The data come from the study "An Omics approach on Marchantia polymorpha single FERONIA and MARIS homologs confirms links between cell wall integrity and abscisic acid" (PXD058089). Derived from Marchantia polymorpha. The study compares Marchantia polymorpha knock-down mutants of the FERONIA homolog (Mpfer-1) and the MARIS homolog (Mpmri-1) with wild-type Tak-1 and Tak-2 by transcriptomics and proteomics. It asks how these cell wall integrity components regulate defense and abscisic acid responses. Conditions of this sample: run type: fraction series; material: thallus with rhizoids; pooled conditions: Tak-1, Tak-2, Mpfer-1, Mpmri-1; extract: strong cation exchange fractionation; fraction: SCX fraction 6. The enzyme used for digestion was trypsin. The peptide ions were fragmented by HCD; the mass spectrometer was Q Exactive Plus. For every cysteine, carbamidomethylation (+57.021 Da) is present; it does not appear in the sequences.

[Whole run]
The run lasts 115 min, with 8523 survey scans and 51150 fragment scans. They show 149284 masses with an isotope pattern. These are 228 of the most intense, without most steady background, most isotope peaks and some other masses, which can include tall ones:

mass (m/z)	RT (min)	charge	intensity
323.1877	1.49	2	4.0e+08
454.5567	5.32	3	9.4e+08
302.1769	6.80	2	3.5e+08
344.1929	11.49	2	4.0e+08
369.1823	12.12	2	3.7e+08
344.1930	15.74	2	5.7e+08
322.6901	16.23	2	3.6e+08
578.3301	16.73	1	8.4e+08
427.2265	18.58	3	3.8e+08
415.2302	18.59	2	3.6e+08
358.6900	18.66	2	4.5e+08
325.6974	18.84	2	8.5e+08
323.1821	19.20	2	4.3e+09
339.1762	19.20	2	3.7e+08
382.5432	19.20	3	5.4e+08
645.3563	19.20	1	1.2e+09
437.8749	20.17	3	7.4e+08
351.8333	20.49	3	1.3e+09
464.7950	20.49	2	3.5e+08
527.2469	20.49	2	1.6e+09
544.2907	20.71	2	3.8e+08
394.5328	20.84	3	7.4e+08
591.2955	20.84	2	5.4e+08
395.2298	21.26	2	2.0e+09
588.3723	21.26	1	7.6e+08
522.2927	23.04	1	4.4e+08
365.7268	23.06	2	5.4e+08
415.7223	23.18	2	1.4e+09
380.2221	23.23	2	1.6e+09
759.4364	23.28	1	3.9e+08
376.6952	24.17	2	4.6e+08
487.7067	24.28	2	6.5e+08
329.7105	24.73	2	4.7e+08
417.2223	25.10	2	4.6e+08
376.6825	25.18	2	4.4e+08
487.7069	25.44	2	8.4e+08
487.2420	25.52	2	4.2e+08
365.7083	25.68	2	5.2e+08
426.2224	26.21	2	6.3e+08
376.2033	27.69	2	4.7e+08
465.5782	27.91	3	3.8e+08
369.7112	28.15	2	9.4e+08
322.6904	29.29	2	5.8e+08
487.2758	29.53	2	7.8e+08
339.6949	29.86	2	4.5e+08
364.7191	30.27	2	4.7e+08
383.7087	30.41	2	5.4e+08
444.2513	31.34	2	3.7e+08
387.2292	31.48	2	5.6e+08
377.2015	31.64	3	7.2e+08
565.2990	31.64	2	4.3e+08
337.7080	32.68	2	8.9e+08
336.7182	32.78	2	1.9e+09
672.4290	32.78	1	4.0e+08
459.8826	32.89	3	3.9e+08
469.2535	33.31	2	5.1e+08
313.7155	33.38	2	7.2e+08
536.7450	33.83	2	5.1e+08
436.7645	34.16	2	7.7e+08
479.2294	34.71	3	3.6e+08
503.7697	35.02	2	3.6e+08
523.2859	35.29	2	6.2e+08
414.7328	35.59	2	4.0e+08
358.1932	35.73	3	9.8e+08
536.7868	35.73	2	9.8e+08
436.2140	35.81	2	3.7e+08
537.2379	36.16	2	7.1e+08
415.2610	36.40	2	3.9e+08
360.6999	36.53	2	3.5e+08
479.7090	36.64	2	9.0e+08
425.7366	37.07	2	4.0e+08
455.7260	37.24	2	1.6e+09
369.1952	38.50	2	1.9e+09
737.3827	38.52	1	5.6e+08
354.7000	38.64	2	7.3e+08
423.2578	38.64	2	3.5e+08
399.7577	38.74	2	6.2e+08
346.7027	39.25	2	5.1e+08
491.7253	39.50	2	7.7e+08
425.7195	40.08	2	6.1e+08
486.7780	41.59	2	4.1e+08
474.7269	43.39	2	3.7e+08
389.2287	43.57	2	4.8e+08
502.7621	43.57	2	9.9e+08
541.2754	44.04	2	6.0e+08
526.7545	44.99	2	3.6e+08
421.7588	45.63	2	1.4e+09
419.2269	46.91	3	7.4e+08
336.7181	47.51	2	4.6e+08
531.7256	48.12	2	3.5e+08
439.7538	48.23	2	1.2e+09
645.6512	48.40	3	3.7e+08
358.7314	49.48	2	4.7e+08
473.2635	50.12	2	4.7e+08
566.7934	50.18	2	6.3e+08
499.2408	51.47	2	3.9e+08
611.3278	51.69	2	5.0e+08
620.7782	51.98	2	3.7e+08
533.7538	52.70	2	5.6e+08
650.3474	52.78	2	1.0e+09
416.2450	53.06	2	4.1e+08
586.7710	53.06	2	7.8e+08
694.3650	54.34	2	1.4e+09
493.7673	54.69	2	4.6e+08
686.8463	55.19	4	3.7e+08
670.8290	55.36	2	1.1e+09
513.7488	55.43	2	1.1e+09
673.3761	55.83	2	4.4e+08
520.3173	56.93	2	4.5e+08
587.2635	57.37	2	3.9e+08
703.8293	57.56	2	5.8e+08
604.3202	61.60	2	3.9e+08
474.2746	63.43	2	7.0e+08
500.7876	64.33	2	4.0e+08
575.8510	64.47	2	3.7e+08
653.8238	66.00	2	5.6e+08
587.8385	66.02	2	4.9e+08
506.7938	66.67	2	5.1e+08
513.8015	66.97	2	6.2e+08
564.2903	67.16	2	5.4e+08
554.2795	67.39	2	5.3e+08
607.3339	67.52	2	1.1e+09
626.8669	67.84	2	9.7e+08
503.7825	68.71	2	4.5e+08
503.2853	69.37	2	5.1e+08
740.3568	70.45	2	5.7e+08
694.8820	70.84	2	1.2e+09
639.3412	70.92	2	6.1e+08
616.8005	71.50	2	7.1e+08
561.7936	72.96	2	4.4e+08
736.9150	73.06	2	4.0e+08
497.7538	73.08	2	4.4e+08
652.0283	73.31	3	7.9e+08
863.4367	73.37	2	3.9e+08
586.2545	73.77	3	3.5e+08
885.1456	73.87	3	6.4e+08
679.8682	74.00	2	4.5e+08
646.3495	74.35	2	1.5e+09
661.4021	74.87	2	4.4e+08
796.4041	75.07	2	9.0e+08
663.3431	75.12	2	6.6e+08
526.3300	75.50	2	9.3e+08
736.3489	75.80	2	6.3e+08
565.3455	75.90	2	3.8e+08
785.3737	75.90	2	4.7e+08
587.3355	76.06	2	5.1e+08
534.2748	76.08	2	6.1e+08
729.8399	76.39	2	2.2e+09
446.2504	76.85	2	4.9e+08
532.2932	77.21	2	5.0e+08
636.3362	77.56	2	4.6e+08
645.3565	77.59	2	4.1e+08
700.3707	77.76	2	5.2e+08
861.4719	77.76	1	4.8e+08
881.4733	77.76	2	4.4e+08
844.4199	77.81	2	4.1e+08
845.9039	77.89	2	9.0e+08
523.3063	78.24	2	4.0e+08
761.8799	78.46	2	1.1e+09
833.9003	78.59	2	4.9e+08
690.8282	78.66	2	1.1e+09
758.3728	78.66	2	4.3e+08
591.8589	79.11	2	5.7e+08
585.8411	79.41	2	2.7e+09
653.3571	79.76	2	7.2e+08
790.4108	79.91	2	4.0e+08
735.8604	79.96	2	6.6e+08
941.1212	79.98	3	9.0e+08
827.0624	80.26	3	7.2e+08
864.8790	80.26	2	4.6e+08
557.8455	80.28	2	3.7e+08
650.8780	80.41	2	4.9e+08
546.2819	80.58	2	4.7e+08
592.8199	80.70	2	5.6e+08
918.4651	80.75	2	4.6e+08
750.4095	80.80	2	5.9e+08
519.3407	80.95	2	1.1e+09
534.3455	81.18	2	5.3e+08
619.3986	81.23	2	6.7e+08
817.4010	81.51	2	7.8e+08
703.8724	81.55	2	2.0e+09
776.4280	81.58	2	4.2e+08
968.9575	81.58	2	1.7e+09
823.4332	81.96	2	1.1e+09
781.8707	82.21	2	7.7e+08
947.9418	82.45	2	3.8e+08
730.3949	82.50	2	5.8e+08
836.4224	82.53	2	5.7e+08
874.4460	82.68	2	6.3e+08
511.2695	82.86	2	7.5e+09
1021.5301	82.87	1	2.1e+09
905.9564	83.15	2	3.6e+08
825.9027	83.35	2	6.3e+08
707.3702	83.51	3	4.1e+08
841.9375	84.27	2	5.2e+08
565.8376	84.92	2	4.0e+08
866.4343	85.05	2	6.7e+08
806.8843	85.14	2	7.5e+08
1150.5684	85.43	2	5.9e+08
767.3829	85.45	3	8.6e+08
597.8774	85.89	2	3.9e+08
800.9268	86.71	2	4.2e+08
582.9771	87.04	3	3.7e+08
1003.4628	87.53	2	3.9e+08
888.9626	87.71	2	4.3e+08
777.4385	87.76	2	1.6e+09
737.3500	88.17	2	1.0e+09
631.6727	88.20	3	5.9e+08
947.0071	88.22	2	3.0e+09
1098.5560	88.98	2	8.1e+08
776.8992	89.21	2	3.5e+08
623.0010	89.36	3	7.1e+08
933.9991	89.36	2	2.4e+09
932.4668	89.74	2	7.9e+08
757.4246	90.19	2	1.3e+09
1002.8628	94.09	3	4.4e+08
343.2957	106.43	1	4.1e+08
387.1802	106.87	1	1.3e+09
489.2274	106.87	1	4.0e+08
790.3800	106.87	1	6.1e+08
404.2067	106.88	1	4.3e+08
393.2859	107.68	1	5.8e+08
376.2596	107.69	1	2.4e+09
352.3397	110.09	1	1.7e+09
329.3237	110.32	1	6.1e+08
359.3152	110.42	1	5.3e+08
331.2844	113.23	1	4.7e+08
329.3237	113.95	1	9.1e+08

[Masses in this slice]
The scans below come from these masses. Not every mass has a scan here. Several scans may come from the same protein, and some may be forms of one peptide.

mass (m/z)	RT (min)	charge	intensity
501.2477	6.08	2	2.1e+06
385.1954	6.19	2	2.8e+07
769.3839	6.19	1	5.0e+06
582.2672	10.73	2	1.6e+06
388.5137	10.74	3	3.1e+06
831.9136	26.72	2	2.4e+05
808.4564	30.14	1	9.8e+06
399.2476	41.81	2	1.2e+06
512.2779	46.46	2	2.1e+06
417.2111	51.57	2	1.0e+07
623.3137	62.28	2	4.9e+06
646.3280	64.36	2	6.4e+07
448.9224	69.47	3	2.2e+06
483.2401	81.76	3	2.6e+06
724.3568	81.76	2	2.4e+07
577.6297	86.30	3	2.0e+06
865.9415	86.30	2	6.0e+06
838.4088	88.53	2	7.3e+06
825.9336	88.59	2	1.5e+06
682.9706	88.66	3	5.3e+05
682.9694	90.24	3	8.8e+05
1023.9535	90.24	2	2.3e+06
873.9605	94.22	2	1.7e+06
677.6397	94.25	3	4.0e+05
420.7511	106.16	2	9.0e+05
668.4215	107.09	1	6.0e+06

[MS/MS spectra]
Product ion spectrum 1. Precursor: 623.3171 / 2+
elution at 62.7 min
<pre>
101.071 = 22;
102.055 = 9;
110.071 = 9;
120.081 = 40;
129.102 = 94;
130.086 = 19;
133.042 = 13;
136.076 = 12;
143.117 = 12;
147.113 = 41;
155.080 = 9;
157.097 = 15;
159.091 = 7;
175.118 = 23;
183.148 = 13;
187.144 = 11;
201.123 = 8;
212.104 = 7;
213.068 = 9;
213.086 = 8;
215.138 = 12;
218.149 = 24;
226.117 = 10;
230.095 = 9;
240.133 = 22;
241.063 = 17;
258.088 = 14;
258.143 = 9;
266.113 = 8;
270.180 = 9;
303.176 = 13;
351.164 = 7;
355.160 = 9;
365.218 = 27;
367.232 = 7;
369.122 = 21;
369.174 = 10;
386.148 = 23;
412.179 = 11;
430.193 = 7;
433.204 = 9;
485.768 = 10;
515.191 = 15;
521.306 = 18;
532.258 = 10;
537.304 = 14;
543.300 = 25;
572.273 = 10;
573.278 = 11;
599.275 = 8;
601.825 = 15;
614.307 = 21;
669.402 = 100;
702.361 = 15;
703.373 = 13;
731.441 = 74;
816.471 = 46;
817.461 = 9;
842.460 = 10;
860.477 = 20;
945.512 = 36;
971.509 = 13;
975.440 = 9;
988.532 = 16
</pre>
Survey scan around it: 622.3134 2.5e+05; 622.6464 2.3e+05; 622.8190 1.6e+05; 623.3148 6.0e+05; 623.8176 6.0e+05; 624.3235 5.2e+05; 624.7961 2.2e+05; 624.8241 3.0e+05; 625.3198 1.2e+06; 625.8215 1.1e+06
Fragment matches:
  147.11 y(1) +K
  218.15 y(2) +A
  365.22 y(3) +F
  521.31 y(5) +GV
  731.44 y(7) +PI
  860.48 y(8) +E
  988.53 y(9) +Q
  543.30 y(10)^2 +P
  258.09 b(2) +CP
  386.15 b(3) +Q
  515.19 b(4) +E
  129.10 y(1)-H2O
  130.09 y(1)-NH3
  201.12 y(2)-NH3
  971.51 y(9)-NH3
  485.77 y(9)-H2O^2
  369.12 b(3)-NH3
  133.04 a(1)
  230.10 a(2)
  614.31 parent-H2O^2
  270.18 int. IGV
  355.16 int. PQE
  367.23 int. PIGV
  101.07 imm. Q
  102.06 imm. E
  120.08 imm. F
Proposed peptide: CPQEPIGVFAK (confidence 99%)
Source protein: Pyruvate kinase (AXG93_3833s1110, A0A176VLF3)

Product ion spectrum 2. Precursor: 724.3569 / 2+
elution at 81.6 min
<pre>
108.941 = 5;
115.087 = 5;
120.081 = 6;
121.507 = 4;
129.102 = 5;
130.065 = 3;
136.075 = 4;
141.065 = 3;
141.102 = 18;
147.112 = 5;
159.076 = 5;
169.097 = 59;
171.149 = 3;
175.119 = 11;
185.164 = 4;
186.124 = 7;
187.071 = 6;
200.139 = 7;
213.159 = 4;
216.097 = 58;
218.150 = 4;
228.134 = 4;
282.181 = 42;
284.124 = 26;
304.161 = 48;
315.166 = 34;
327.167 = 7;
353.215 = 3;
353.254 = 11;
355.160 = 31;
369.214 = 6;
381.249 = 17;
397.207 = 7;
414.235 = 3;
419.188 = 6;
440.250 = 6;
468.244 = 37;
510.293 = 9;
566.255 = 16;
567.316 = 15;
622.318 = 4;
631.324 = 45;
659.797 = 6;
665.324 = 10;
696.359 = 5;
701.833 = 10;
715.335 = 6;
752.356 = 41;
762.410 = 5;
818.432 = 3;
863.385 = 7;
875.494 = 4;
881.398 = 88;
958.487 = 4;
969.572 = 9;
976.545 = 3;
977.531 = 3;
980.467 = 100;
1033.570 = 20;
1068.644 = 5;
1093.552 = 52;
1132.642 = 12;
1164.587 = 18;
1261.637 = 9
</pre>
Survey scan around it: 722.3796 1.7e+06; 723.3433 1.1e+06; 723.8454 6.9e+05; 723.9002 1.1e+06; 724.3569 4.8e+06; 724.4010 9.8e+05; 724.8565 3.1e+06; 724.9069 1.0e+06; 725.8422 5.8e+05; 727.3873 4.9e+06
Fragment matches:
  175.12 y(1) +R
  304.16 y(2) +E
  419.19 y(3) +D
  566.26 y(4) +F
  665.32 y(5) +V
  752.36 y(6) +S
  881.40 y(7) +E
  980.47 y(8) +V
  1093.55 y(9) +L
  1164.59 y(10) +A
  1261.64 y(11) +P
  631.32 y(11)^2
  187.07 b(2) +AD
  284.12 b(3) +P
  355.16 b(4) +A
  468.24 b(5) +L
  567.32 b(6) +V
  696.36 b(7) +E
  863.39 y(7)-H2O
  622.32 y(11)-H2O^2
  159.08 a(2)
  327.17 a(4)
  440.25 a(5)
  141.10 int. PA-CO
  169.10 int. PA
  185.16 int. LV-CO
  213.16 int. LV
  282.18 int. PAL
  381.25 int. PALV
  397.21 int. DPAL
  510.29 int. PALVE
  120.08 imm. F
Proposed peptide: ADPALVESVFDER (confidence 99%)
Source protein: Uncharacterized protein (AXG93_593s1060, A0A176WP85)

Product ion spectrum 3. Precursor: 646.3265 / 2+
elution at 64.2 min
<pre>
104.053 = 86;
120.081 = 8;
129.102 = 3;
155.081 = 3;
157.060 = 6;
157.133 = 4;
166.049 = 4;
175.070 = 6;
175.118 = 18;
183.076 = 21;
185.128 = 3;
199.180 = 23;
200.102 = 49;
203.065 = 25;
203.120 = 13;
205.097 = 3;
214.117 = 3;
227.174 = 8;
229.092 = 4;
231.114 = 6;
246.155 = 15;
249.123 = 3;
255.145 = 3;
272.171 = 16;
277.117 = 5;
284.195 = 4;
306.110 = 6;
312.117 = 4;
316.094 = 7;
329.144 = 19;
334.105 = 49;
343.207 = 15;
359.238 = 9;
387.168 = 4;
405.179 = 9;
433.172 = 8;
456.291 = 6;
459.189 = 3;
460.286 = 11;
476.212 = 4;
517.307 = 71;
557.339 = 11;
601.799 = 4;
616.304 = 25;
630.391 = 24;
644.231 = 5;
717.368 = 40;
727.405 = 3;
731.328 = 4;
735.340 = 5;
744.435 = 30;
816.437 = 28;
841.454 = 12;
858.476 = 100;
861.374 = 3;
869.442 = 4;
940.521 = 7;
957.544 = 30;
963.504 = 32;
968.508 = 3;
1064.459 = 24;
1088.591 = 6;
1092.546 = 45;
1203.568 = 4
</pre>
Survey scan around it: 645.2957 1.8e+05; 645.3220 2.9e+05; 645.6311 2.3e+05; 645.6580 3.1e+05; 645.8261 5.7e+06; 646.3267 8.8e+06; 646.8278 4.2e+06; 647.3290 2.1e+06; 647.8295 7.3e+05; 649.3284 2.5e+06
Fragment matches:
  175.12 y(1) +R
  272.17 y(2) +P
  343.21 y(3) +A
  456.29 y(4) +L
  557.34 y(5) +T
  717.37 y(6) +C
  816.44 y(7) +V
  963.50 y(8) +F
  1092.55 y(9) +E
  200.10 b(2) +AQ
  329.14 b(3) +E
  476.21 b(4) +F
  255.15 y(2)-NH3
  1203.57 y(10)-NH3
  601.80 y(10)-H2O^2
  183.08 b(2)-NH3
  312.12 b(3)-NH3
  459.19 b(4)-NH3
  120.08 imm. F
Proposed peptide: AQEFVCTLAPR (confidence 99%)
Source protein: Acyl-[acyl-carrier-protein] desaturase (AXG93_4548s1100, A0A176W9S2)
Likely interfering peptide: SDMVNNLGTIAR [z=2] - b(2) 203.07, y(2) 246.16, b(3) 334.11, y(3) 359.24, b(4) 433.17, y(4) 460.29, y(5) 517.31, y(6) 630.39, y(7) 744.44, y(8) 858.48, y(9) 957.54

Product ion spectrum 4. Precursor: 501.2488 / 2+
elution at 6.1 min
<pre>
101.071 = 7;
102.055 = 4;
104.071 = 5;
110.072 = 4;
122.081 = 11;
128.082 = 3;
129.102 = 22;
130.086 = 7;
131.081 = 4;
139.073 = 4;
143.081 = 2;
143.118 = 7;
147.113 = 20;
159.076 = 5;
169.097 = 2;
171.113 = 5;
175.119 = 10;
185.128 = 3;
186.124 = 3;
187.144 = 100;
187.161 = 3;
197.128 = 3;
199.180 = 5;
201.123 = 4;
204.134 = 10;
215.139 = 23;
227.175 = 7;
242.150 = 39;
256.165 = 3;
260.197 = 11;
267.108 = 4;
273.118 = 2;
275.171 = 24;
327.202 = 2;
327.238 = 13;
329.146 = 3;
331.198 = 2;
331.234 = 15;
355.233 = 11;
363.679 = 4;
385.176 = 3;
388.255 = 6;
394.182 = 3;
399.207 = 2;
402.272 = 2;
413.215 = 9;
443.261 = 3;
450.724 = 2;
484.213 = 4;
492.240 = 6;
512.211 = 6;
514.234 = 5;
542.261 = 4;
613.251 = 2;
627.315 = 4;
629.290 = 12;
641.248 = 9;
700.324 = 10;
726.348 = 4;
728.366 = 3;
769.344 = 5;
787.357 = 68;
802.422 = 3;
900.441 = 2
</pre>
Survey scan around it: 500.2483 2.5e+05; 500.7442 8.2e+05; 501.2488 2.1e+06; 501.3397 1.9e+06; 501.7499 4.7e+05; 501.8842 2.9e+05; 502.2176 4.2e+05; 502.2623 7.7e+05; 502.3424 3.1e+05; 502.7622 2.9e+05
Fragment matches:
  147.11 y(1) +K
  413.22 y(3) +HE
  542.26 y(4) +E
  629.29 y(5) +S
  700.32 y(6) +A
  787.36 y(7) +S
  394.18 y(7)^2
  900.44 y(8) +L
  450.72 y(8)^2
  215.14 b(2) +TL
  726.35 b(7)
  363.68 b(7)^2
  129.10 y(1)-H2O
  130.09 y(1)-NH3
  769.34 y(7)-H2O
  385.18 y(7)-H2O^2
  197.13 b(2)-H2O
  187.14 a(2)
  492.24 parent-H2O^2
  131.08 int. SA-CO
  159.08 int. SA
  201.12 int. LS
  267.11 int. EH
  102.06 imm. E
  110.07 imm. H
Proposed peptide: TLSASEHEK (confidence 99%)
Source protein: AB hydrolase-1 domain-containing protein (Mp_7g03670, A0AAF6BVU4)

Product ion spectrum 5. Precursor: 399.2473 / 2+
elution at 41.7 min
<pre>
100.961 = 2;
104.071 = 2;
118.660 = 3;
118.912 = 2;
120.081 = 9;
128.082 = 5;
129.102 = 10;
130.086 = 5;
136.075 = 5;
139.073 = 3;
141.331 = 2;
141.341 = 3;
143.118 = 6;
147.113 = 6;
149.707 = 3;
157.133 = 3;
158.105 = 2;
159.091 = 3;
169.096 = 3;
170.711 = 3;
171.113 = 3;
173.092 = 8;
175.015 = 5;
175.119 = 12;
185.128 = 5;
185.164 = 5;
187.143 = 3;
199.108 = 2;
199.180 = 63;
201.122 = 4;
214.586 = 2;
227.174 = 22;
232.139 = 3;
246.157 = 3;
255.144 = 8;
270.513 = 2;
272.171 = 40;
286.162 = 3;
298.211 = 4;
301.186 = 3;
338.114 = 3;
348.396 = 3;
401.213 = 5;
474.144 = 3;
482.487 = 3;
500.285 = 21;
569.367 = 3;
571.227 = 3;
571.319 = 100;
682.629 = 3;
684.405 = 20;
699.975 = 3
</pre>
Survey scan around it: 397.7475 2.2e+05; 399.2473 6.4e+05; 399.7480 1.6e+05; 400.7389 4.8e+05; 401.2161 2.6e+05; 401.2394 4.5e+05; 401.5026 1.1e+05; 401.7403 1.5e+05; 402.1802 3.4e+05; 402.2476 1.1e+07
Fragment matches:
  175.12 y(1) +R
  272.17 y(2) +P
  401.21 y(3) +E
  500.29 y(4) +V
  571.32 y(5) +A
  286.16 y(5)^2
  684.41 y(6) +L
  227.17 b(2) +LL
  298.21 b(3) +A
  255.14 y(2)-NH3
  199.18 a(2)
  143.12 int. AV-CO
  157.13 int. LA-CO
  171.11 int. AV
  185.13 int. LA
Proposed peptide: LLAVEPR (confidence 99%)
Source protein: DNA damage-binding protein 1 (Mp_1g04070, A0AAF6ALB3)

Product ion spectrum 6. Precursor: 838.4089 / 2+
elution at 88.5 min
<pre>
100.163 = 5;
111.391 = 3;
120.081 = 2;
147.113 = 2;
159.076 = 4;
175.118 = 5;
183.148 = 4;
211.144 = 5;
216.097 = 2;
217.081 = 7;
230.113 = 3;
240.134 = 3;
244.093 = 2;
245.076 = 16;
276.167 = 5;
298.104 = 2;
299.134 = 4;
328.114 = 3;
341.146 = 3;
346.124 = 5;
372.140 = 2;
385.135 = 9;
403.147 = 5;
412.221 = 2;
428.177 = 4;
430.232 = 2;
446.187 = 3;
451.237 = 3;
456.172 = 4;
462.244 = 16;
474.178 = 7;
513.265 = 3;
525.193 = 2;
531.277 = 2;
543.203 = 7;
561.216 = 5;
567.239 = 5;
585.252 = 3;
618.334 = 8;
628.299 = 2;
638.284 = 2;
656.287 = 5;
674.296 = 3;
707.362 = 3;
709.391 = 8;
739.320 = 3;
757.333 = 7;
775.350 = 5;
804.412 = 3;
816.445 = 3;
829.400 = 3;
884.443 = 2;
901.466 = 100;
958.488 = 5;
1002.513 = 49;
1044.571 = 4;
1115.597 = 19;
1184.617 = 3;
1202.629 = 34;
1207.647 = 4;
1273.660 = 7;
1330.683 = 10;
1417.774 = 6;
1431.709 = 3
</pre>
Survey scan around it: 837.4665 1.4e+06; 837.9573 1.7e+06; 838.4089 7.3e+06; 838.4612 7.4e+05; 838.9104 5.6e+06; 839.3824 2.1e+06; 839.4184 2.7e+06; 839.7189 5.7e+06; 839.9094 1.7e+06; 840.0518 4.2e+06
Fragment matches:
  175.12 y(1) +R
  276.17 y(2) +T
  462.24 y(3) +W
  618.33 y(5) +GV
  804.41 y(6) +W
  901.47 y(7) +P
  451.24 y(7)^2
  1002.51 y(8) +T
  1115.60 y(9) +L
  1202.63 y(10) +S
  1273.66 y(11) +A
  1330.68 y(12) +G
  245.08 b(2) +DE
  346.12 b(3) +T
  403.15 b(4) +G
  474.18 b(5) +A
  561.22 b(6) +S
  674.30 b(7) +L
  775.35 b(8) +T
  884.44 y(7)-NH3
  1184.62 y(10)-H2O
  707.36 y(13)-H2O^2
  328.11 b(3)-H2O
  385.14 b(4)-H2O
  456.17 b(5)-H2O
  543.20 b(6)-H2O
  656.29 b(7)-H2O
  757.33 b(8)-H2O
  217.08 a(2)
  446.19 a(5)
  829.40 parent-H2O^2
  159.08 int. TG
  216.10 int. GAS
  230.11 int. TGA
Proposed peptide: DETGASLTPWGVWTR (confidence 99%)
Source protein: Acyl-[acyl-carrier-protein] desaturase (AXG93_4548s1100, A0A176W9S2)

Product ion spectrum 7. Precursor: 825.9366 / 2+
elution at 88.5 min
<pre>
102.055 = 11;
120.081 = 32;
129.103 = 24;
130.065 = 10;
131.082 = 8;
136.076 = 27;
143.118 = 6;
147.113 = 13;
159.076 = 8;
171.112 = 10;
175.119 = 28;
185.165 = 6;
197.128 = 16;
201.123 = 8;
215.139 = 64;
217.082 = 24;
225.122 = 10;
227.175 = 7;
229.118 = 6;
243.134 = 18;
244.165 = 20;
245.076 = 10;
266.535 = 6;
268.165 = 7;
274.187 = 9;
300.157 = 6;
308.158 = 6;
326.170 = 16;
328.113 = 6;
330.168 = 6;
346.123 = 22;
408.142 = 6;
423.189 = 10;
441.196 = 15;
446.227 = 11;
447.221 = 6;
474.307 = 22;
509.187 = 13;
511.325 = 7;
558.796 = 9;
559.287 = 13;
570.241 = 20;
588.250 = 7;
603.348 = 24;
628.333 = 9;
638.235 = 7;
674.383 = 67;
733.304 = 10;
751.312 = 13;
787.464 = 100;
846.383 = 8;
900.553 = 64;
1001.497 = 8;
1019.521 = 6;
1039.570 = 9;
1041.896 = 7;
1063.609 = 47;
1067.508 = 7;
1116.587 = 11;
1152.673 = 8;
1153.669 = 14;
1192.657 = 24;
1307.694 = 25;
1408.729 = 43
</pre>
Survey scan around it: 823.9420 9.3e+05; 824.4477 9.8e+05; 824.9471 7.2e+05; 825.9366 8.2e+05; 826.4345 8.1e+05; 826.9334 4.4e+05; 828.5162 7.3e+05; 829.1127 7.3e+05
Fragment matches:
  175.12 y(1) +R
  274.19 y(2) +V
  474.31 y(4) +SL
  603.35 y(5) +E
  674.38 y(6) +A
  787.46 y(7) +L
  900.55 y(8) +I
  1063.61 y(9) +Y
  1192.66 y(10) +E
  1307.69 y(11) +D
  1408.73 y(12) +T
  243.13 b(2) +EI
  588.25 b(5) +TDE
  751.31 b(6) +Y
  225.12 b(2)-H2O
  326.17 b(3)-H2O
  441.20 b(4)-H2O
  570.24 b(5)-H2O
  733.30 b(6)-H2O
  846.38 b(7)-H2O
  102.06 a(1)
  215.14 a(2)
  201.12 int. SL
  217.08 int. TD
  227.18 int. IL
  245.08 int. DE
  328.11 int. TDE-H2O
  330.17 int. ITD
  346.12 int. TDE
  408.14 int. DEY
  509.19 int. TDEY
  136.08 imm. Y
Proposed peptide: EITDEYILAESLVR (confidence 99%)
Source protein: AB hydrolase-1 domain-containing protein (Mp_7g03670, A0AAF6BVU4)

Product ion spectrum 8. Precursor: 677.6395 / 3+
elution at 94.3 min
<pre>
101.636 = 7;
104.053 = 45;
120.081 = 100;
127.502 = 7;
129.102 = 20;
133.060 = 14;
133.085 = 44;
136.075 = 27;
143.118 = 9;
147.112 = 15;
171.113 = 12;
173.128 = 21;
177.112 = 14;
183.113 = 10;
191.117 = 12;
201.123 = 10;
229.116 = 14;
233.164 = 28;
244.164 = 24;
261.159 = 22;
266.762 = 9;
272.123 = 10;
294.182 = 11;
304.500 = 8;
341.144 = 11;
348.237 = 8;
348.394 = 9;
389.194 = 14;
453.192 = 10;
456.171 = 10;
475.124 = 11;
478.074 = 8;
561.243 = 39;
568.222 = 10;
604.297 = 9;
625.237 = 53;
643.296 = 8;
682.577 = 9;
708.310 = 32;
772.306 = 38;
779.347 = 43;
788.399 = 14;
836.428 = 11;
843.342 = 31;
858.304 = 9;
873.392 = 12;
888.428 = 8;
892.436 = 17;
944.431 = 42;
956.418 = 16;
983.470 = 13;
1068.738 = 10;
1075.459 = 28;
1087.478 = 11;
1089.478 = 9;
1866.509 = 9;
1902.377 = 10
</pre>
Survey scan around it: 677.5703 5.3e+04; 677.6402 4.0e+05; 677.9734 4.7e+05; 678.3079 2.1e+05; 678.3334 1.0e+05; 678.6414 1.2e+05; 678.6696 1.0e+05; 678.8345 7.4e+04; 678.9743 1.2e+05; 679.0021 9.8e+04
Fragment matches:
  453.19 y(3) +MM[+15.9949]R
  568.22 y(4) +D
  625.24 y(5) +G
  772.31 y(6) +F
  843.34 y(7) +A
  956.42 y(8) +L
  1087.48 y(9) +M
  261.16 b(2) +LF
  604.30 b(5) +EVD
  873.39 b(8) +PDG
  944.43 b(9) +A
  1075.46 b(10) +M
  389.19 y(3)-CH4SO
  561.24 y(5)-CH4SO
  708.31 y(6)-CH4SO
  779.35 y(7)-CH4SO
  233.16 a(2)
  201.12 int. EV-CO
  229.12 int. EV
  341.14 int. PDGA
  104.05 imm. M
  120.08 imm. F
Proposed peptide: LFEVDPDGAMLAFGDMM[+15.9949]R (confidence 50%); alternatively LFEVDPDGAMLAFGDM[+15.9949]MR (confidence 50%)
Source protein: Acyl-[acyl-carrier-protein] desaturase (AXG93_4548s1100, A0A176W9S2)

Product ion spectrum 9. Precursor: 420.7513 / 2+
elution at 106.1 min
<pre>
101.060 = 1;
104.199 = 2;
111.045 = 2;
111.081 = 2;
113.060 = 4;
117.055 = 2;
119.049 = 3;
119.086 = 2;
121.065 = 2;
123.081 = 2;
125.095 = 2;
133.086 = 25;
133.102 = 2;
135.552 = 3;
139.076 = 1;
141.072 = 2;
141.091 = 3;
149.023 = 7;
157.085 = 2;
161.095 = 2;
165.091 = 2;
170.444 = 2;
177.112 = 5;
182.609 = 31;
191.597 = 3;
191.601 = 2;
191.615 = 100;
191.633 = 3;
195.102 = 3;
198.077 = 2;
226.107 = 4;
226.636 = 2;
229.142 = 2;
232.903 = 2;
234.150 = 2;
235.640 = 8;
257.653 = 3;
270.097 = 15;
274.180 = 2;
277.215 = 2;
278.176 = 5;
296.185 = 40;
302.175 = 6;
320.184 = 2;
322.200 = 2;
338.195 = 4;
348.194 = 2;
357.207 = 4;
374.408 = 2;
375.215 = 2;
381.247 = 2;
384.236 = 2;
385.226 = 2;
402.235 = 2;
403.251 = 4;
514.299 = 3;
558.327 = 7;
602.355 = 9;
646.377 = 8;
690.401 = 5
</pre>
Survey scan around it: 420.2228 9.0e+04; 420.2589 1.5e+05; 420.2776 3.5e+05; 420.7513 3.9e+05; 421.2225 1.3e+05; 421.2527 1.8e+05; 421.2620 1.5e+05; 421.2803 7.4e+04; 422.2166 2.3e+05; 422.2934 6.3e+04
Fragment matches: no ion series assigned
Proposed peptide: no confident match

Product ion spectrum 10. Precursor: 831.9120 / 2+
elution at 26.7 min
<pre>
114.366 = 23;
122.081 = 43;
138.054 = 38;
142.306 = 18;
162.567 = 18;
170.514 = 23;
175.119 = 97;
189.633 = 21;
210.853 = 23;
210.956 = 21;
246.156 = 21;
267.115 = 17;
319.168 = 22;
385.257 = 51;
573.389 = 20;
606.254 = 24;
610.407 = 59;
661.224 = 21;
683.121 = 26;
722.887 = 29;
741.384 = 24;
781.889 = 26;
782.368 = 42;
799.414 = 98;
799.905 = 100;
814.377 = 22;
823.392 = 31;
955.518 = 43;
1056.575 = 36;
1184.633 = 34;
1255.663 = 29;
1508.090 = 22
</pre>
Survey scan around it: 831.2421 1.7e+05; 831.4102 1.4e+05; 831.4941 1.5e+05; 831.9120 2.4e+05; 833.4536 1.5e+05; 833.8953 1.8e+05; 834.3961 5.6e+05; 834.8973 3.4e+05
Fragment matches:
  175.12 y(1) +R
  385.26 y(3) +PL
  610.41 y(5) +PK
  955.52 y(8) +SEE
  1056.58 y(9) +T
  1184.63 y(10) +Q
  1255.66 y(11) +A
  606.25 b(6)
  799.41 parent-CH4SO^2
Proposed peptide: AM[+15.9949]STAQTSEEPKPLR via the M+1 peak (confidence 99%)
Source protein: Enoyl reductase (ER) domain-containing protein (AXG93_4542s1560, A0A176W2E0)

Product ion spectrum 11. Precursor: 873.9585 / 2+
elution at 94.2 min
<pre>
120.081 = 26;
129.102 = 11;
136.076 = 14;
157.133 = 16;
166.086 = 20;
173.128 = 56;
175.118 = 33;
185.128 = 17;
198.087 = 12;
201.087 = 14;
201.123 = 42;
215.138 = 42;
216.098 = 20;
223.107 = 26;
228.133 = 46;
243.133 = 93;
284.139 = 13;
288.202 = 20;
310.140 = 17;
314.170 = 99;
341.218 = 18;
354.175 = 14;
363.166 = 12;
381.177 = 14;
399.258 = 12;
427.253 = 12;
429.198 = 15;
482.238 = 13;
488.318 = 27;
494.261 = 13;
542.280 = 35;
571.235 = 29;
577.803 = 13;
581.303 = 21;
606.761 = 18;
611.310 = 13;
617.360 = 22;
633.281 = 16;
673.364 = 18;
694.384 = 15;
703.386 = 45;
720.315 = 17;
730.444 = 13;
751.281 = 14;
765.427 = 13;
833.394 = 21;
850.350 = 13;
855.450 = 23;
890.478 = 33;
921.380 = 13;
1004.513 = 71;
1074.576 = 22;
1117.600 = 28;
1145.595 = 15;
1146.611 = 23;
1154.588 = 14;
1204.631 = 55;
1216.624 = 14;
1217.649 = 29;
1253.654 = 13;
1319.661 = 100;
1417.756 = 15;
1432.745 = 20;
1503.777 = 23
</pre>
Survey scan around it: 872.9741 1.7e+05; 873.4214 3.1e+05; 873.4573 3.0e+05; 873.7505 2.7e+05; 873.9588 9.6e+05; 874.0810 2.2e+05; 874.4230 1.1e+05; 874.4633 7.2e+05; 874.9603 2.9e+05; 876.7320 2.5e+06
Fragment matches:
  175.12 y(1) +R
  288.20 y(2) +I
  488.32 y(4) +SI
  617.36 y(5) +E
  730.44 y(6) +L
  890.48 y(7) +C
  1004.51 y(8) +N
  1117.60 y(9) +L
  1204.63 y(10) +S
  1319.66 y(11) +D
  1432.75 y(12) +I
  1503.78 y(13) +A
  243.13 b(2) +IE
  314.17 b(3) +A
  427.25 b(4) +I
  542.28 b(5) +D
  215.14 a(2)
  399.26 a(4)
  157.13 int. AI-CO
  173.13 int. SL-CO
  185.13 int. AI
  201.09 int. EA
  201.12 int. SL
  228.13 int. LN
  429.20 int. EAID
Proposed peptide: IEAIDSLNCLESIIR via the M+1 peak (confidence 99%)
Source protein: a variant or close relative of Pyruvate kinase (AXG93_3833s1110, A0A176VLF3)

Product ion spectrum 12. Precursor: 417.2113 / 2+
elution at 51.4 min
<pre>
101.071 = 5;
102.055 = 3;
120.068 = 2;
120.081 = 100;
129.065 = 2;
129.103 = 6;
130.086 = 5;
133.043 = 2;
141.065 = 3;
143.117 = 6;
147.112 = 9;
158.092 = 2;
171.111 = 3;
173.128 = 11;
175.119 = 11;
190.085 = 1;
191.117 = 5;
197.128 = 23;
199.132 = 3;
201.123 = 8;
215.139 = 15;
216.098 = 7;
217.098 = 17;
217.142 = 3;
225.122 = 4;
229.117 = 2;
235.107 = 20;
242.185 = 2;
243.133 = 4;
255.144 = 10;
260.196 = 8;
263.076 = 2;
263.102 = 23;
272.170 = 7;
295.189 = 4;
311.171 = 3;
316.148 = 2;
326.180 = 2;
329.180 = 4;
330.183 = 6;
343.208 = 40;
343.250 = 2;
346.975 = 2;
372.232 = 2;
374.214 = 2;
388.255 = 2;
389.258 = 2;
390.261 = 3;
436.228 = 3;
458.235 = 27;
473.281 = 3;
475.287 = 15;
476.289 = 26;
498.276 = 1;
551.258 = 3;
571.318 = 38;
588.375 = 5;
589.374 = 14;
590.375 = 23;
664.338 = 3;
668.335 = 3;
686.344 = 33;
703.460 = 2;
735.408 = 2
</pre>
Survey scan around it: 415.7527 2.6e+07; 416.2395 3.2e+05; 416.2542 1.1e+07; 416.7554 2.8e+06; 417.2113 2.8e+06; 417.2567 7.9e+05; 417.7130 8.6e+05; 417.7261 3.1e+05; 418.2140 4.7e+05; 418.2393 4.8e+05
Fragment matches:
  175.12 y(1) +R
  272.17 y(2) +P
  343.21 y(3) +A
  458.24 y(4) +D
  571.32 y(5) +L
  686.34 y(6) +D
  263.10 b(2) +FD
  158.09 y(1)-NH3
  255.14 y(2)-NH3
  326.18 y(3)-NH3
  668.34 y(6)-H2O
  235.11 a(2)
  201.12 int. DL-CO
  229.12 int. DL
  120.08 imm. F
Proposed peptide: FDLDAPR (confidence 99%)
Source protein: Uncharacterized protein (AXG93_593s1060, A0A176WP85)

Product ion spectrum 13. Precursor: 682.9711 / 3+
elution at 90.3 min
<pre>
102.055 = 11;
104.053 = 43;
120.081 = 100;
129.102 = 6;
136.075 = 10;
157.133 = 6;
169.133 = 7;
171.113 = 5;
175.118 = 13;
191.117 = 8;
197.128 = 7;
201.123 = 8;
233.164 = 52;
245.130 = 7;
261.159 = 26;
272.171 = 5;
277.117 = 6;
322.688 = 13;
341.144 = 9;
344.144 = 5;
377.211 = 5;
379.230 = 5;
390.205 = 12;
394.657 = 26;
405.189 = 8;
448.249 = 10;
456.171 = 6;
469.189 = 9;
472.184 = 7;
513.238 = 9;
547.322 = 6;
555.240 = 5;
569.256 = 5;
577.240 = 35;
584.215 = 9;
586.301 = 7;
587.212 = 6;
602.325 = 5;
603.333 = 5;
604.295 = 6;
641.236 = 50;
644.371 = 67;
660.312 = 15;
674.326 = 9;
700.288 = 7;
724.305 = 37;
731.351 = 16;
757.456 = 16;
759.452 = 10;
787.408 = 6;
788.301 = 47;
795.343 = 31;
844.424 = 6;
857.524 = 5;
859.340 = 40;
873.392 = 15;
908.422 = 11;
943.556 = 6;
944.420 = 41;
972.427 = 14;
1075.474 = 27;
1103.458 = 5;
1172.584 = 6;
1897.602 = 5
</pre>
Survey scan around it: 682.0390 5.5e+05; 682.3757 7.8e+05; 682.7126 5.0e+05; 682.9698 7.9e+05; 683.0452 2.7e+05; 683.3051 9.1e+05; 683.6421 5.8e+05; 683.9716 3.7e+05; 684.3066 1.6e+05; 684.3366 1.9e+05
Fragment matches:
  175.12 y(1) +R
  469.19 y(3) +M[+15.9949]M[+15.9949]
  584.22 y(4) +D
  641.24 y(5) +G
  788.30 y(6) +F
  394.66 y(6)^2
  859.34 y(7) +A
  972.43 y(8) +L
  1103.46 y(9) +M
  261.16 b(2) +LF
  390.21 b(3) +E
  604.30 b(5) +VD
  873.39 b(8) +PDG
  944.42 b(9) +A
  1075.47 b(10) +M
  405.19 y(3)-CH4SO
  577.24 y(5)-CH4SO
  724.31 y(6)-CH4SO
  795.34 y(7)-CH4SO
  908.42 y(8)-CH4SO
  233.16 a(2)
  245.13 int. ML
  277.12 int. FE
  341.14 int. PDGA
  344.14 int. EVD
  472.18 int. PDGAM
  102.06 imm. E
  104.05 imm. M
  120.08 imm. F
Proposed peptide: LFEVDPDGAMLAFGDM[+15.9949]M[+15.9949]R (confidence 99%)
Source protein: Acyl-[acyl-carrier-protein] desaturase (AXG93_4548s1100, A0A176W9S2)
Likely interfering peptide: FLNAGVLADEASVLPVATTR [z=3] - y(3) 377.21, y(4) 448.25, y(5) 547.32, b(6) 602.33, y(6) 644.37, y(7) 757.46, y(9) 943.56

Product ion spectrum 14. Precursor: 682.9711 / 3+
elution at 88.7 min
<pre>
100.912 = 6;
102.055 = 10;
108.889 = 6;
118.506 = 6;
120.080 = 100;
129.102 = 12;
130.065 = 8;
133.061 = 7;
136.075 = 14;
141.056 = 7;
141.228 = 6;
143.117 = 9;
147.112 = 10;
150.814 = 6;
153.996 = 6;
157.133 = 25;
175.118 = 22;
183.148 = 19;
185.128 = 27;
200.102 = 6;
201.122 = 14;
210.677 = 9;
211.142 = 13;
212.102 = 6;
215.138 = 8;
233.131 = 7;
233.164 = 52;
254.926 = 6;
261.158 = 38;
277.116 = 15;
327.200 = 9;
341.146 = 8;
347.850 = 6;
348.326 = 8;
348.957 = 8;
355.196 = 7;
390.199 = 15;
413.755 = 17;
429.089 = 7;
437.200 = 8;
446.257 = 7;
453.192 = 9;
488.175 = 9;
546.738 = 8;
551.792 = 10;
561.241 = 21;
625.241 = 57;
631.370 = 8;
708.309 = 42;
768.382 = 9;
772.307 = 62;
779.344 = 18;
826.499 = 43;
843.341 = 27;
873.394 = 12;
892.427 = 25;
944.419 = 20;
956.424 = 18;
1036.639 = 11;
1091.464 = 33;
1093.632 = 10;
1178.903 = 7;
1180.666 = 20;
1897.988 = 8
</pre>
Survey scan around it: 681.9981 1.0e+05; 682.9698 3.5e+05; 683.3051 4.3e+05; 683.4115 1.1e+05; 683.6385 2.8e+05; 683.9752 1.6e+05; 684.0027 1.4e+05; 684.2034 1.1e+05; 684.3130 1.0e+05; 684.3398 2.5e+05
The same precursor as scan 13, but 2 min earlier. A modification may sit on another residue here, which would move the fragments between the two sites. The peaks in common include scan 13's b(2), b(3), b(8) and y(1).
Fragment matches:
  175.12 y(1) +R
  453.19 y(3) +M[+15.9949]M
  625.24 y(5) +GD
  772.31 y(6) +F
  843.34 y(7) +A
  956.42 y(8) +L
  261.16 b(2) +LF
  390.20 b(3) +E
  873.39 b(8)
  1091.46 b(10) +AM[+15.9949]
  561.24 y(5)-CH4SO
  708.31 y(6)-CH4SO
  779.34 y(7)-CH4SO
  892.43 y(8)-CH4SO
  233.16 a(2)
  157.13 int. LA-CO
  185.13 int. LA
  277.12 int. FE
  341.15 int. PDGA
  488.18 int. PDGAM[+15.9949]
  102.06 imm. E
  120.08 imm. F
Proposed peptide: LFEVDPDGAM[+15.9949]LAFGDM[+15.9949]MR (confidence 50%); alternatively LFEVDPDGAM[+15.9949]LAFGDMM[+15.9949]R (confidence 50%)
Source protein: Acyl-[acyl-carrier-protein] desaturase (AXG93_4548s1100, A0A176W9S2)

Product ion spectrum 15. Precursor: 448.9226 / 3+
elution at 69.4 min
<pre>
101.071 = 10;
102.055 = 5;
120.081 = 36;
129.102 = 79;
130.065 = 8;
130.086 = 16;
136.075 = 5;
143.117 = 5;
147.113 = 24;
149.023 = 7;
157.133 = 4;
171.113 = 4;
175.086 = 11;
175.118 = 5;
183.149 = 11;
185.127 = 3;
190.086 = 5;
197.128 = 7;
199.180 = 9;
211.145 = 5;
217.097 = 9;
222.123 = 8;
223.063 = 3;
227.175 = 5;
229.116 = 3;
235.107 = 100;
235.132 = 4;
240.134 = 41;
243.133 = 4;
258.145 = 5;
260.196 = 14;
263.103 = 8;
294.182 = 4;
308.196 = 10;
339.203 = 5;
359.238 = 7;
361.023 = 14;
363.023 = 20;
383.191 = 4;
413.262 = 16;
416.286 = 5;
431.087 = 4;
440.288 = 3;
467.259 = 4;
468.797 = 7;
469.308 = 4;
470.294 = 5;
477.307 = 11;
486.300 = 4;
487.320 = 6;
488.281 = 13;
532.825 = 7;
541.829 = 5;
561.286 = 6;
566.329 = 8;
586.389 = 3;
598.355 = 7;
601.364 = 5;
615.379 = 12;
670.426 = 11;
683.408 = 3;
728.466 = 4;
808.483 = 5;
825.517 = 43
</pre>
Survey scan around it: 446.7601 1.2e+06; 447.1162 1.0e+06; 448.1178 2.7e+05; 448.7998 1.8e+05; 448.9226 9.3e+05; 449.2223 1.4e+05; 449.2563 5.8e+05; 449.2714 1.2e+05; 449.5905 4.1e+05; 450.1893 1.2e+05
Fragment matches:
  147.11 y(1) +K
  260.20 y(2) +L
  487.32 y(4) +QV
  615.38 y(5) +Q
  308.20 y(5)^2
  728.47 y(6) +I
  825.52 y(7) +P
  413.26 y(7)^2
  477.31 y(8)^2 +K
  541.83 y(9)^2 +E
  263.10 b(2) +DF
  129.10 y(1)-H2O
  130.09 y(1)-NH3
  470.29 y(4)-NH3
  598.36 y(5)-NH3
  808.48 y(7)-NH3
  468.80 y(8)-NH3^2
  532.83 y(9)-H2O^2
  235.11 a(2)
  183.15 int. PI-CO
  211.15 int. PI
  240.13 int. EK-H2O
  258.15 int. EK
  339.20 int. PIQ
  467.26 int. PIQQ
  566.33 int. PIQQV
  101.07 imm. Q
  102.06 imm. E
  120.08 imm. F
Proposed peptide: DFEKPIQQVLK (confidence 99%)
Source protein: Enoyl reductase (ER) domain-containing protein (AXG93_4542s1560, A0A176W2E0)

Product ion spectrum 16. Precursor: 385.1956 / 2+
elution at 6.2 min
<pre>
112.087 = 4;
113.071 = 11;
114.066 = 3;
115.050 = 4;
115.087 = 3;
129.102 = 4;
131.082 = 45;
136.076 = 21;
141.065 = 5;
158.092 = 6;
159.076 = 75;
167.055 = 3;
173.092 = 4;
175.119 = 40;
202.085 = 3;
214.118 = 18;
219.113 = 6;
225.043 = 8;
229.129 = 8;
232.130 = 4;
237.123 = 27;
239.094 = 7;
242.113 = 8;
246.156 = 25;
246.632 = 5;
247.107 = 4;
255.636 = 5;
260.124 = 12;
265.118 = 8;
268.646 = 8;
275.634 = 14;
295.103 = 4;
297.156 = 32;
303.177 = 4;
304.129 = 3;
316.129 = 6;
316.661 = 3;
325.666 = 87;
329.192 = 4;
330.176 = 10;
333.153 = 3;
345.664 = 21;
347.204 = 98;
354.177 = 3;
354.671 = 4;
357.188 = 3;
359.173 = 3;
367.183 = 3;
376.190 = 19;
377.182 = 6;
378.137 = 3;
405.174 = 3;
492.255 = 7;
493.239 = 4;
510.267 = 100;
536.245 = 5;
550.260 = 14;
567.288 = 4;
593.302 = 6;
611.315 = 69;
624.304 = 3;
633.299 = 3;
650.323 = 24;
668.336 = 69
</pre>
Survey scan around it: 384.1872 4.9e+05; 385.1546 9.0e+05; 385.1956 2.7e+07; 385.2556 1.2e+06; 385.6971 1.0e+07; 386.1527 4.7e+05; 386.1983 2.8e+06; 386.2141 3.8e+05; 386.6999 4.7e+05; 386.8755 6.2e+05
Fragment matches:
  175.12 y(1) +R
  246.16 y(2) +A
  347.20 y(3) +T
  510.27 y(4) +Y
  255.64 y(4)^2
  611.32 y(5) +T
  668.34 y(6) +G
  159.08 b(2) +TG
  260.12 b(3) +T
  158.09 y(1)-NH3
  229.13 y(2)-NH3
  329.19 y(3)-H2O
  330.18 y(3)-NH3
  492.26 y(4)-H2O
  493.24 y(4)-NH3
  246.63 y(4)-H2O^2
  593.30 y(5)-H2O
  297.16 y(5)-H2O^2
  650.32 y(6)-H2O
  325.67 y(6)-H2O^2
  141.07 b(2)-H2O
  242.11 b(3)-H2O
  405.17 b(4)-H2O
  131.08 a(2)
  232.13 a(3)
  376.19 parent-H2O^2
  173.09 int. TA
  237.12 int. TY-CO
  247.11 int. TY-H2O
  265.12 int. TY
  112.09 imm. R-NH3
  136.08 imm. Y
Proposed peptide: TGTYTAR (confidence 99%)
Source protein: Acyl-[acyl-carrier-protein] desaturase (AXG93_4548s1100, A0A176W9S2)

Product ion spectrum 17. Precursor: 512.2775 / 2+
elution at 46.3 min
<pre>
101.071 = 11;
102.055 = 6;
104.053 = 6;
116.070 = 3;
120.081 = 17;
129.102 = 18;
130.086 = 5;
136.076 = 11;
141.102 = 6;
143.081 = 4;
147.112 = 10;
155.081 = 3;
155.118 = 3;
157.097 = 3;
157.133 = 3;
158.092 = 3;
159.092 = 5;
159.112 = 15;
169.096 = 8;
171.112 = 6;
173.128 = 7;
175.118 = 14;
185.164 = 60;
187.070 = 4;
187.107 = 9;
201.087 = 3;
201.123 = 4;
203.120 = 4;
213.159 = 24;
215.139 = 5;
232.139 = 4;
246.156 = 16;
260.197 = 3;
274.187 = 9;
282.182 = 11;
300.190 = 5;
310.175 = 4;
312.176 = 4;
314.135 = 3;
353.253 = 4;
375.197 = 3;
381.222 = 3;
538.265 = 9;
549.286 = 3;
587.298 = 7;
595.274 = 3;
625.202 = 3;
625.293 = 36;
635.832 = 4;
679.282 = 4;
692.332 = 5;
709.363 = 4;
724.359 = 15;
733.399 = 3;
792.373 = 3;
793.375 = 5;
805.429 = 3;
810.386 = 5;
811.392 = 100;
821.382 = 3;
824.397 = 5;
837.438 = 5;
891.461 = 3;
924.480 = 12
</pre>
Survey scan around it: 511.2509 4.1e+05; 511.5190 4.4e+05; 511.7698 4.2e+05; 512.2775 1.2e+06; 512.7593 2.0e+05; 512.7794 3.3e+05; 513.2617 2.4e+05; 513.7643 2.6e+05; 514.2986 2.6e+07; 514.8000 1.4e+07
Fragment matches:
  175.12 y(1) +R
  246.16 y(2) +A
  375.20 y(3) +E
  538.27 y(4) +Y
  625.29 y(5) +S
  724.36 y(6) +V
  811.39 y(7) +S
  924.48 y(8) +L
  213.16 b(2) +VL
  300.19 b(3) +S
  158.09 y(1)-NH3
  793.38 y(7)-H2O
  282.18 b(3)-H2O
  185.16 a(2)
  159.11 int. SV-CO
  169.10 int. SV-H2O
  173.13 int. LS-CO
  187.11 int. SV
  201.09 int. EA
  201.12 int. LS
  102.06 imm. E
  136.08 imm. Y
Proposed peptide: VLSVSYEAR (confidence 99%)
Source protein: AB hydrolase-1 domain-containing protein (Mp_7g03670, A0AAF6BVU4)

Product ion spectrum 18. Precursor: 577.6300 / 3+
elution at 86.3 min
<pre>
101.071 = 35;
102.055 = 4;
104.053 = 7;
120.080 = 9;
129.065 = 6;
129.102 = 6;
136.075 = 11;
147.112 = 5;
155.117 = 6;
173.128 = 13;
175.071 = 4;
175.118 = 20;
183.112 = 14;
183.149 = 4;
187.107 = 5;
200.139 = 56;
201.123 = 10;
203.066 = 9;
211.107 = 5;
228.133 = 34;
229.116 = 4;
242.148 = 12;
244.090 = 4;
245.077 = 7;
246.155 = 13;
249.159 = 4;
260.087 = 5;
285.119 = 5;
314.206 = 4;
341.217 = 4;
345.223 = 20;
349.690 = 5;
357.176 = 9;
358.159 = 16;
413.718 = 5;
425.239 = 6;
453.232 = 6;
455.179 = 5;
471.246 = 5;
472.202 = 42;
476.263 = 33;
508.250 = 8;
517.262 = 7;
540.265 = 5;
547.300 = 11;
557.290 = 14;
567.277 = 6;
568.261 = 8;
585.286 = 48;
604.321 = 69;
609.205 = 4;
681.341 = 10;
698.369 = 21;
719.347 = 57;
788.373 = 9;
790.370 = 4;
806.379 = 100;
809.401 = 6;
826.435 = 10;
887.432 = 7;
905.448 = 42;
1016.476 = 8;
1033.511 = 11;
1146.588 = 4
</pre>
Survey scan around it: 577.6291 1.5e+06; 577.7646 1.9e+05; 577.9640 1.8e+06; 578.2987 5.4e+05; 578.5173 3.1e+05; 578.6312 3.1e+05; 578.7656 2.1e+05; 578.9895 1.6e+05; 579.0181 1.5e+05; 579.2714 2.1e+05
Fragment matches:
  175.12 y(1) +R
  246.16 y(2) +A
  345.22 y(3) +V
  476.26 y(4) +M
  547.30 y(5) +A
  604.32 y(6) +G
  719.35 y(7) +D
  806.38 y(8) +S
  905.45 y(9) +V
  453.23 y(9)^2
  1033.51 y(10) +Q
  517.26 y(10)^2
  1146.59 y(11) +I
  228.13 b(2) +NL
  357.18 b(3) +E
  472.20 b(4) +D
  585.29 b(5) +I
  698.37 b(6) +I
  826.44 b(7) +Q
  788.37 y(8)-H2O
  887.43 y(9)-H2O
  1016.48 y(10)-NH3
  508.25 y(10)-H2O^2
  211.11 b(2)-NH3
  455.18 b(4)-NH3
  567.28 b(5)-H2O
  568.26 b(5)-NH3
  681.34 b(6)-NH3
  809.40 b(7)-NH3
  200.14 a(2)
  557.29 a(5)
  129.07 int. GA
  175.07 int. SD-CO
  187.11 int. VS
  201.12 int. DI-CO
  203.07 int. SD
  229.12 int. DI
  242.15 int. IQ
  244.09 int. DGA
  245.08 int. ED
  260.09 int. SDG
  341.22 int. IQV
  358.16 int. LED
  471.25 int. LEDI
  101.07 imm. Q
  102.06 imm. E
  104.05 imm. M
Proposed peptide: NLEDIIQVSDGAMVAR (confidence 99%)
Source protein: Pyruvate kinase (AXG93_3833s1110, A0A176VLF3)

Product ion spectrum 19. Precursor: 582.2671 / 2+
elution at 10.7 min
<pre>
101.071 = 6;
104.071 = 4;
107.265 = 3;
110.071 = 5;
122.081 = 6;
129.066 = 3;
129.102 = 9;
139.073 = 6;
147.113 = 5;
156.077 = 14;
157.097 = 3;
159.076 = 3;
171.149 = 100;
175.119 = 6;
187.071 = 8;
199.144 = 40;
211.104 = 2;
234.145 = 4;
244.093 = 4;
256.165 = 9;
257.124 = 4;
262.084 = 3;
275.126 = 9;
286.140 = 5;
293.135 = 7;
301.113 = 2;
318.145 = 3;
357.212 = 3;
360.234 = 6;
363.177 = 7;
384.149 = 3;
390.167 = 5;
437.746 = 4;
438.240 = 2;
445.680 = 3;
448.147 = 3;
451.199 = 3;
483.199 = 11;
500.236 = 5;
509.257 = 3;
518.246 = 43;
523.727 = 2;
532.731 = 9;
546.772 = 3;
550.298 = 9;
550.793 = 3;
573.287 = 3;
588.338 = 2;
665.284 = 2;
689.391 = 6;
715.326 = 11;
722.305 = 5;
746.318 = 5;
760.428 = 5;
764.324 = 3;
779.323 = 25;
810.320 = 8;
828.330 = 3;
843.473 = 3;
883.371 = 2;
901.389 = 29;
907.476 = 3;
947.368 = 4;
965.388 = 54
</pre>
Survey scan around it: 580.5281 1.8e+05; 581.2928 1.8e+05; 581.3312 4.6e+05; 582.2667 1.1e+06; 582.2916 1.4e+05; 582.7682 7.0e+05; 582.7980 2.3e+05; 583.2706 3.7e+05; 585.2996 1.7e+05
Fragment matches:
  156.08 y(1) +H
  293.14 y(2) +H
  518.25 y(5) +PGA
  665.28 y(6) +M[+15.9949]
  722.31 y(7) +G
  779.32 y(8) +G
  390.17 y(8)^2
  965.39 y(10) +GE
  483.20 y(10)^2
  532.73 y(11)^2 +V
  199.14 b(2) +VV
  256.17 b(3) +G
  275.13 y(2)-H2O
  715.33 y(8)-CH4SO
  445.68 y(9)-H2O^2
  901.39 y(10)-CH4SO
  947.37 y(10)-H2O
  451.20 y(10)-CH4SO^2
  523.73 y(11)-H2O^2
  171.15 a(2)
  101.07 int. GA-CO
  129.07 int. GA
  129.10 int. VG-CO
  157.10 int. VG
  159.08 int. GE-CO
  187.07 int. GE
  244.09 int. GEG
  262.08 int. GGM[+15.9949]
  286.14 int. VGE
  301.11 int. GEGG
  363.18 int. PGAH
  110.07 imm. H
Proposed peptide: VVGEGGM[+15.9949]PGAHH (confidence 99%)
Source protein: Uncharacterized protein (AXG93_593s1060, A0A176WP85)

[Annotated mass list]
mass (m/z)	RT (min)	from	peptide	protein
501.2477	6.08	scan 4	TLSASEHEK	AB hydrolase-1 domain-containing protein (A0AAF6BVU4)
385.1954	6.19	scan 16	TGTYTAR	Acyl-[acyl-carrier-protein] desaturase (A0A176W9S2)
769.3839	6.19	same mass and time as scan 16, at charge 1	TGTYTAR	Acyl-[acyl-carrier-protein] desaturase (A0A176W9S2)
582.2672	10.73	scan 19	VVGEGGM[+15.9949]PGAHH	Uncharacterized protein (A0A176WP85)
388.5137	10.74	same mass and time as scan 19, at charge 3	VVGEGGM[+15.9949]PGAHH	Uncharacterized protein (A0A176WP85)
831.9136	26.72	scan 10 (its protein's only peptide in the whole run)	AM[+15.9949]STAQTSEEPKPLR via the M+1 peak	Enoyl reductase (ER) domain-containing protein (A0A176W2E0) (rests on one peptide)
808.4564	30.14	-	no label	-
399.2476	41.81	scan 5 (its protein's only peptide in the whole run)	LLAVEPR	DNA damage-binding protein 1 (A0AAF6ALB3) (rests on one peptide)
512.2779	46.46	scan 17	VLSVSYEAR	AB hydrolase-1 domain-containing protein (A0AAF6BVU4)
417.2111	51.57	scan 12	FDLDAPR	Uncharacterized protein (A0A176WP85)
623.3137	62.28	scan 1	CPQEPIGVFAK	Pyruvate kinase (A0A176VLF3)
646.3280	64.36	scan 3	AQEFVCTLAPR	Acyl-[acyl-carrier-protein] desaturase (A0A176W9S2)
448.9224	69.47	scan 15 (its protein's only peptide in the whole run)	DFEKPIQQVLK	Enoyl reductase (ER) domain-containing protein (A0A176W2E0) (rests on one peptide)
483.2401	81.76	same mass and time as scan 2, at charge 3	ADPALVESVFDER	Uncharacterized protein (A0A176WP85)
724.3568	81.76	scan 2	ADPALVESVFDER	Uncharacterized protein (A0A176WP85)
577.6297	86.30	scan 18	NLEDIIQVSDGAMVAR	Pyruvate kinase (A0A176VLF3)
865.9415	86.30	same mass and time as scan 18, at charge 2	NLEDIIQVSDGAMVAR	Pyruvate kinase (A0A176VLF3)
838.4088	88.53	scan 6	DETGASLTPWGVWTR	Acyl-[acyl-carrier-protein] desaturase (A0A176W9S2)
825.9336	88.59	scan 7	EITDEYILAESLVR	AB hydrolase-1 domain-containing protein (A0AAF6BVU4)
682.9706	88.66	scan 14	LFEVDPDGAM[+15.9949]LAFGDM[+15.9949]MR (site uncertain)	Acyl-[acyl-carrier-protein] desaturase (A0A176W9S2)
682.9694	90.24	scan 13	LFEVDPDGAMLAFGDM[+15.9949]M[+15.9949]R	Acyl-[acyl-carrier-protein] desaturase (A0A176W9S2)
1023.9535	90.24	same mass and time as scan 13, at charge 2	LFEVDPDGAMLAFGDM[+15.9949]M[+15.9949]R	Acyl-[acyl-carrier-protein] desaturase (A0A176W9S2)
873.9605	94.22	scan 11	IEAIDSLNCLESIIR via the M+1 peak	a variant or close relative of Pyruvate kinase (A0A176VLF3)
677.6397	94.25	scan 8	LFEVDPDGAMLAFGDMM[+15.9949]R (site uncertain)	Acyl-[acyl-carrier-protein] desaturase (A0A176W9S2)
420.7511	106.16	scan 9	no label	-
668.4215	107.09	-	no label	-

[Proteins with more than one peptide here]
- Scans 1, 11 and 18: 3 peptides of Pyruvate kinase (AXG93_3833s1110, A0A176VLF3) or of its close relatives.
- Scans 2, 12 and 19: 3 peptides of Uncharacterized protein (AXG93_593s1060, A0A176WP85). These scans cover residues 86-92, 99-111 and 150-161 of its 161 residues.
- Scans 3, 6, 8, 13, 14 and 16: 4 peptides of Acyl-[acyl-carrier-protein] desaturase (AXG93_4548s1100, A0A176W9S2). These scans cover residues 198-212, 318-335, 364-370 and 398-408 of its 502 residues.
- Scans 4, 7 and 17: 3 peptides of AB hydrolase-1 domain-containing protein (Mp_7g03670, A0AAF6BVU4). These scans cover residues 114-122, 133-146 and 344-352 of its 376 residues.
- Scans 10 and 15: 2 peptides of Enoyl reductase (ER) domain-containing protein (AXG93_4542s1560, A0A176W2E0). These scans cover residues 248-258 and 659-673 of its 705 residues.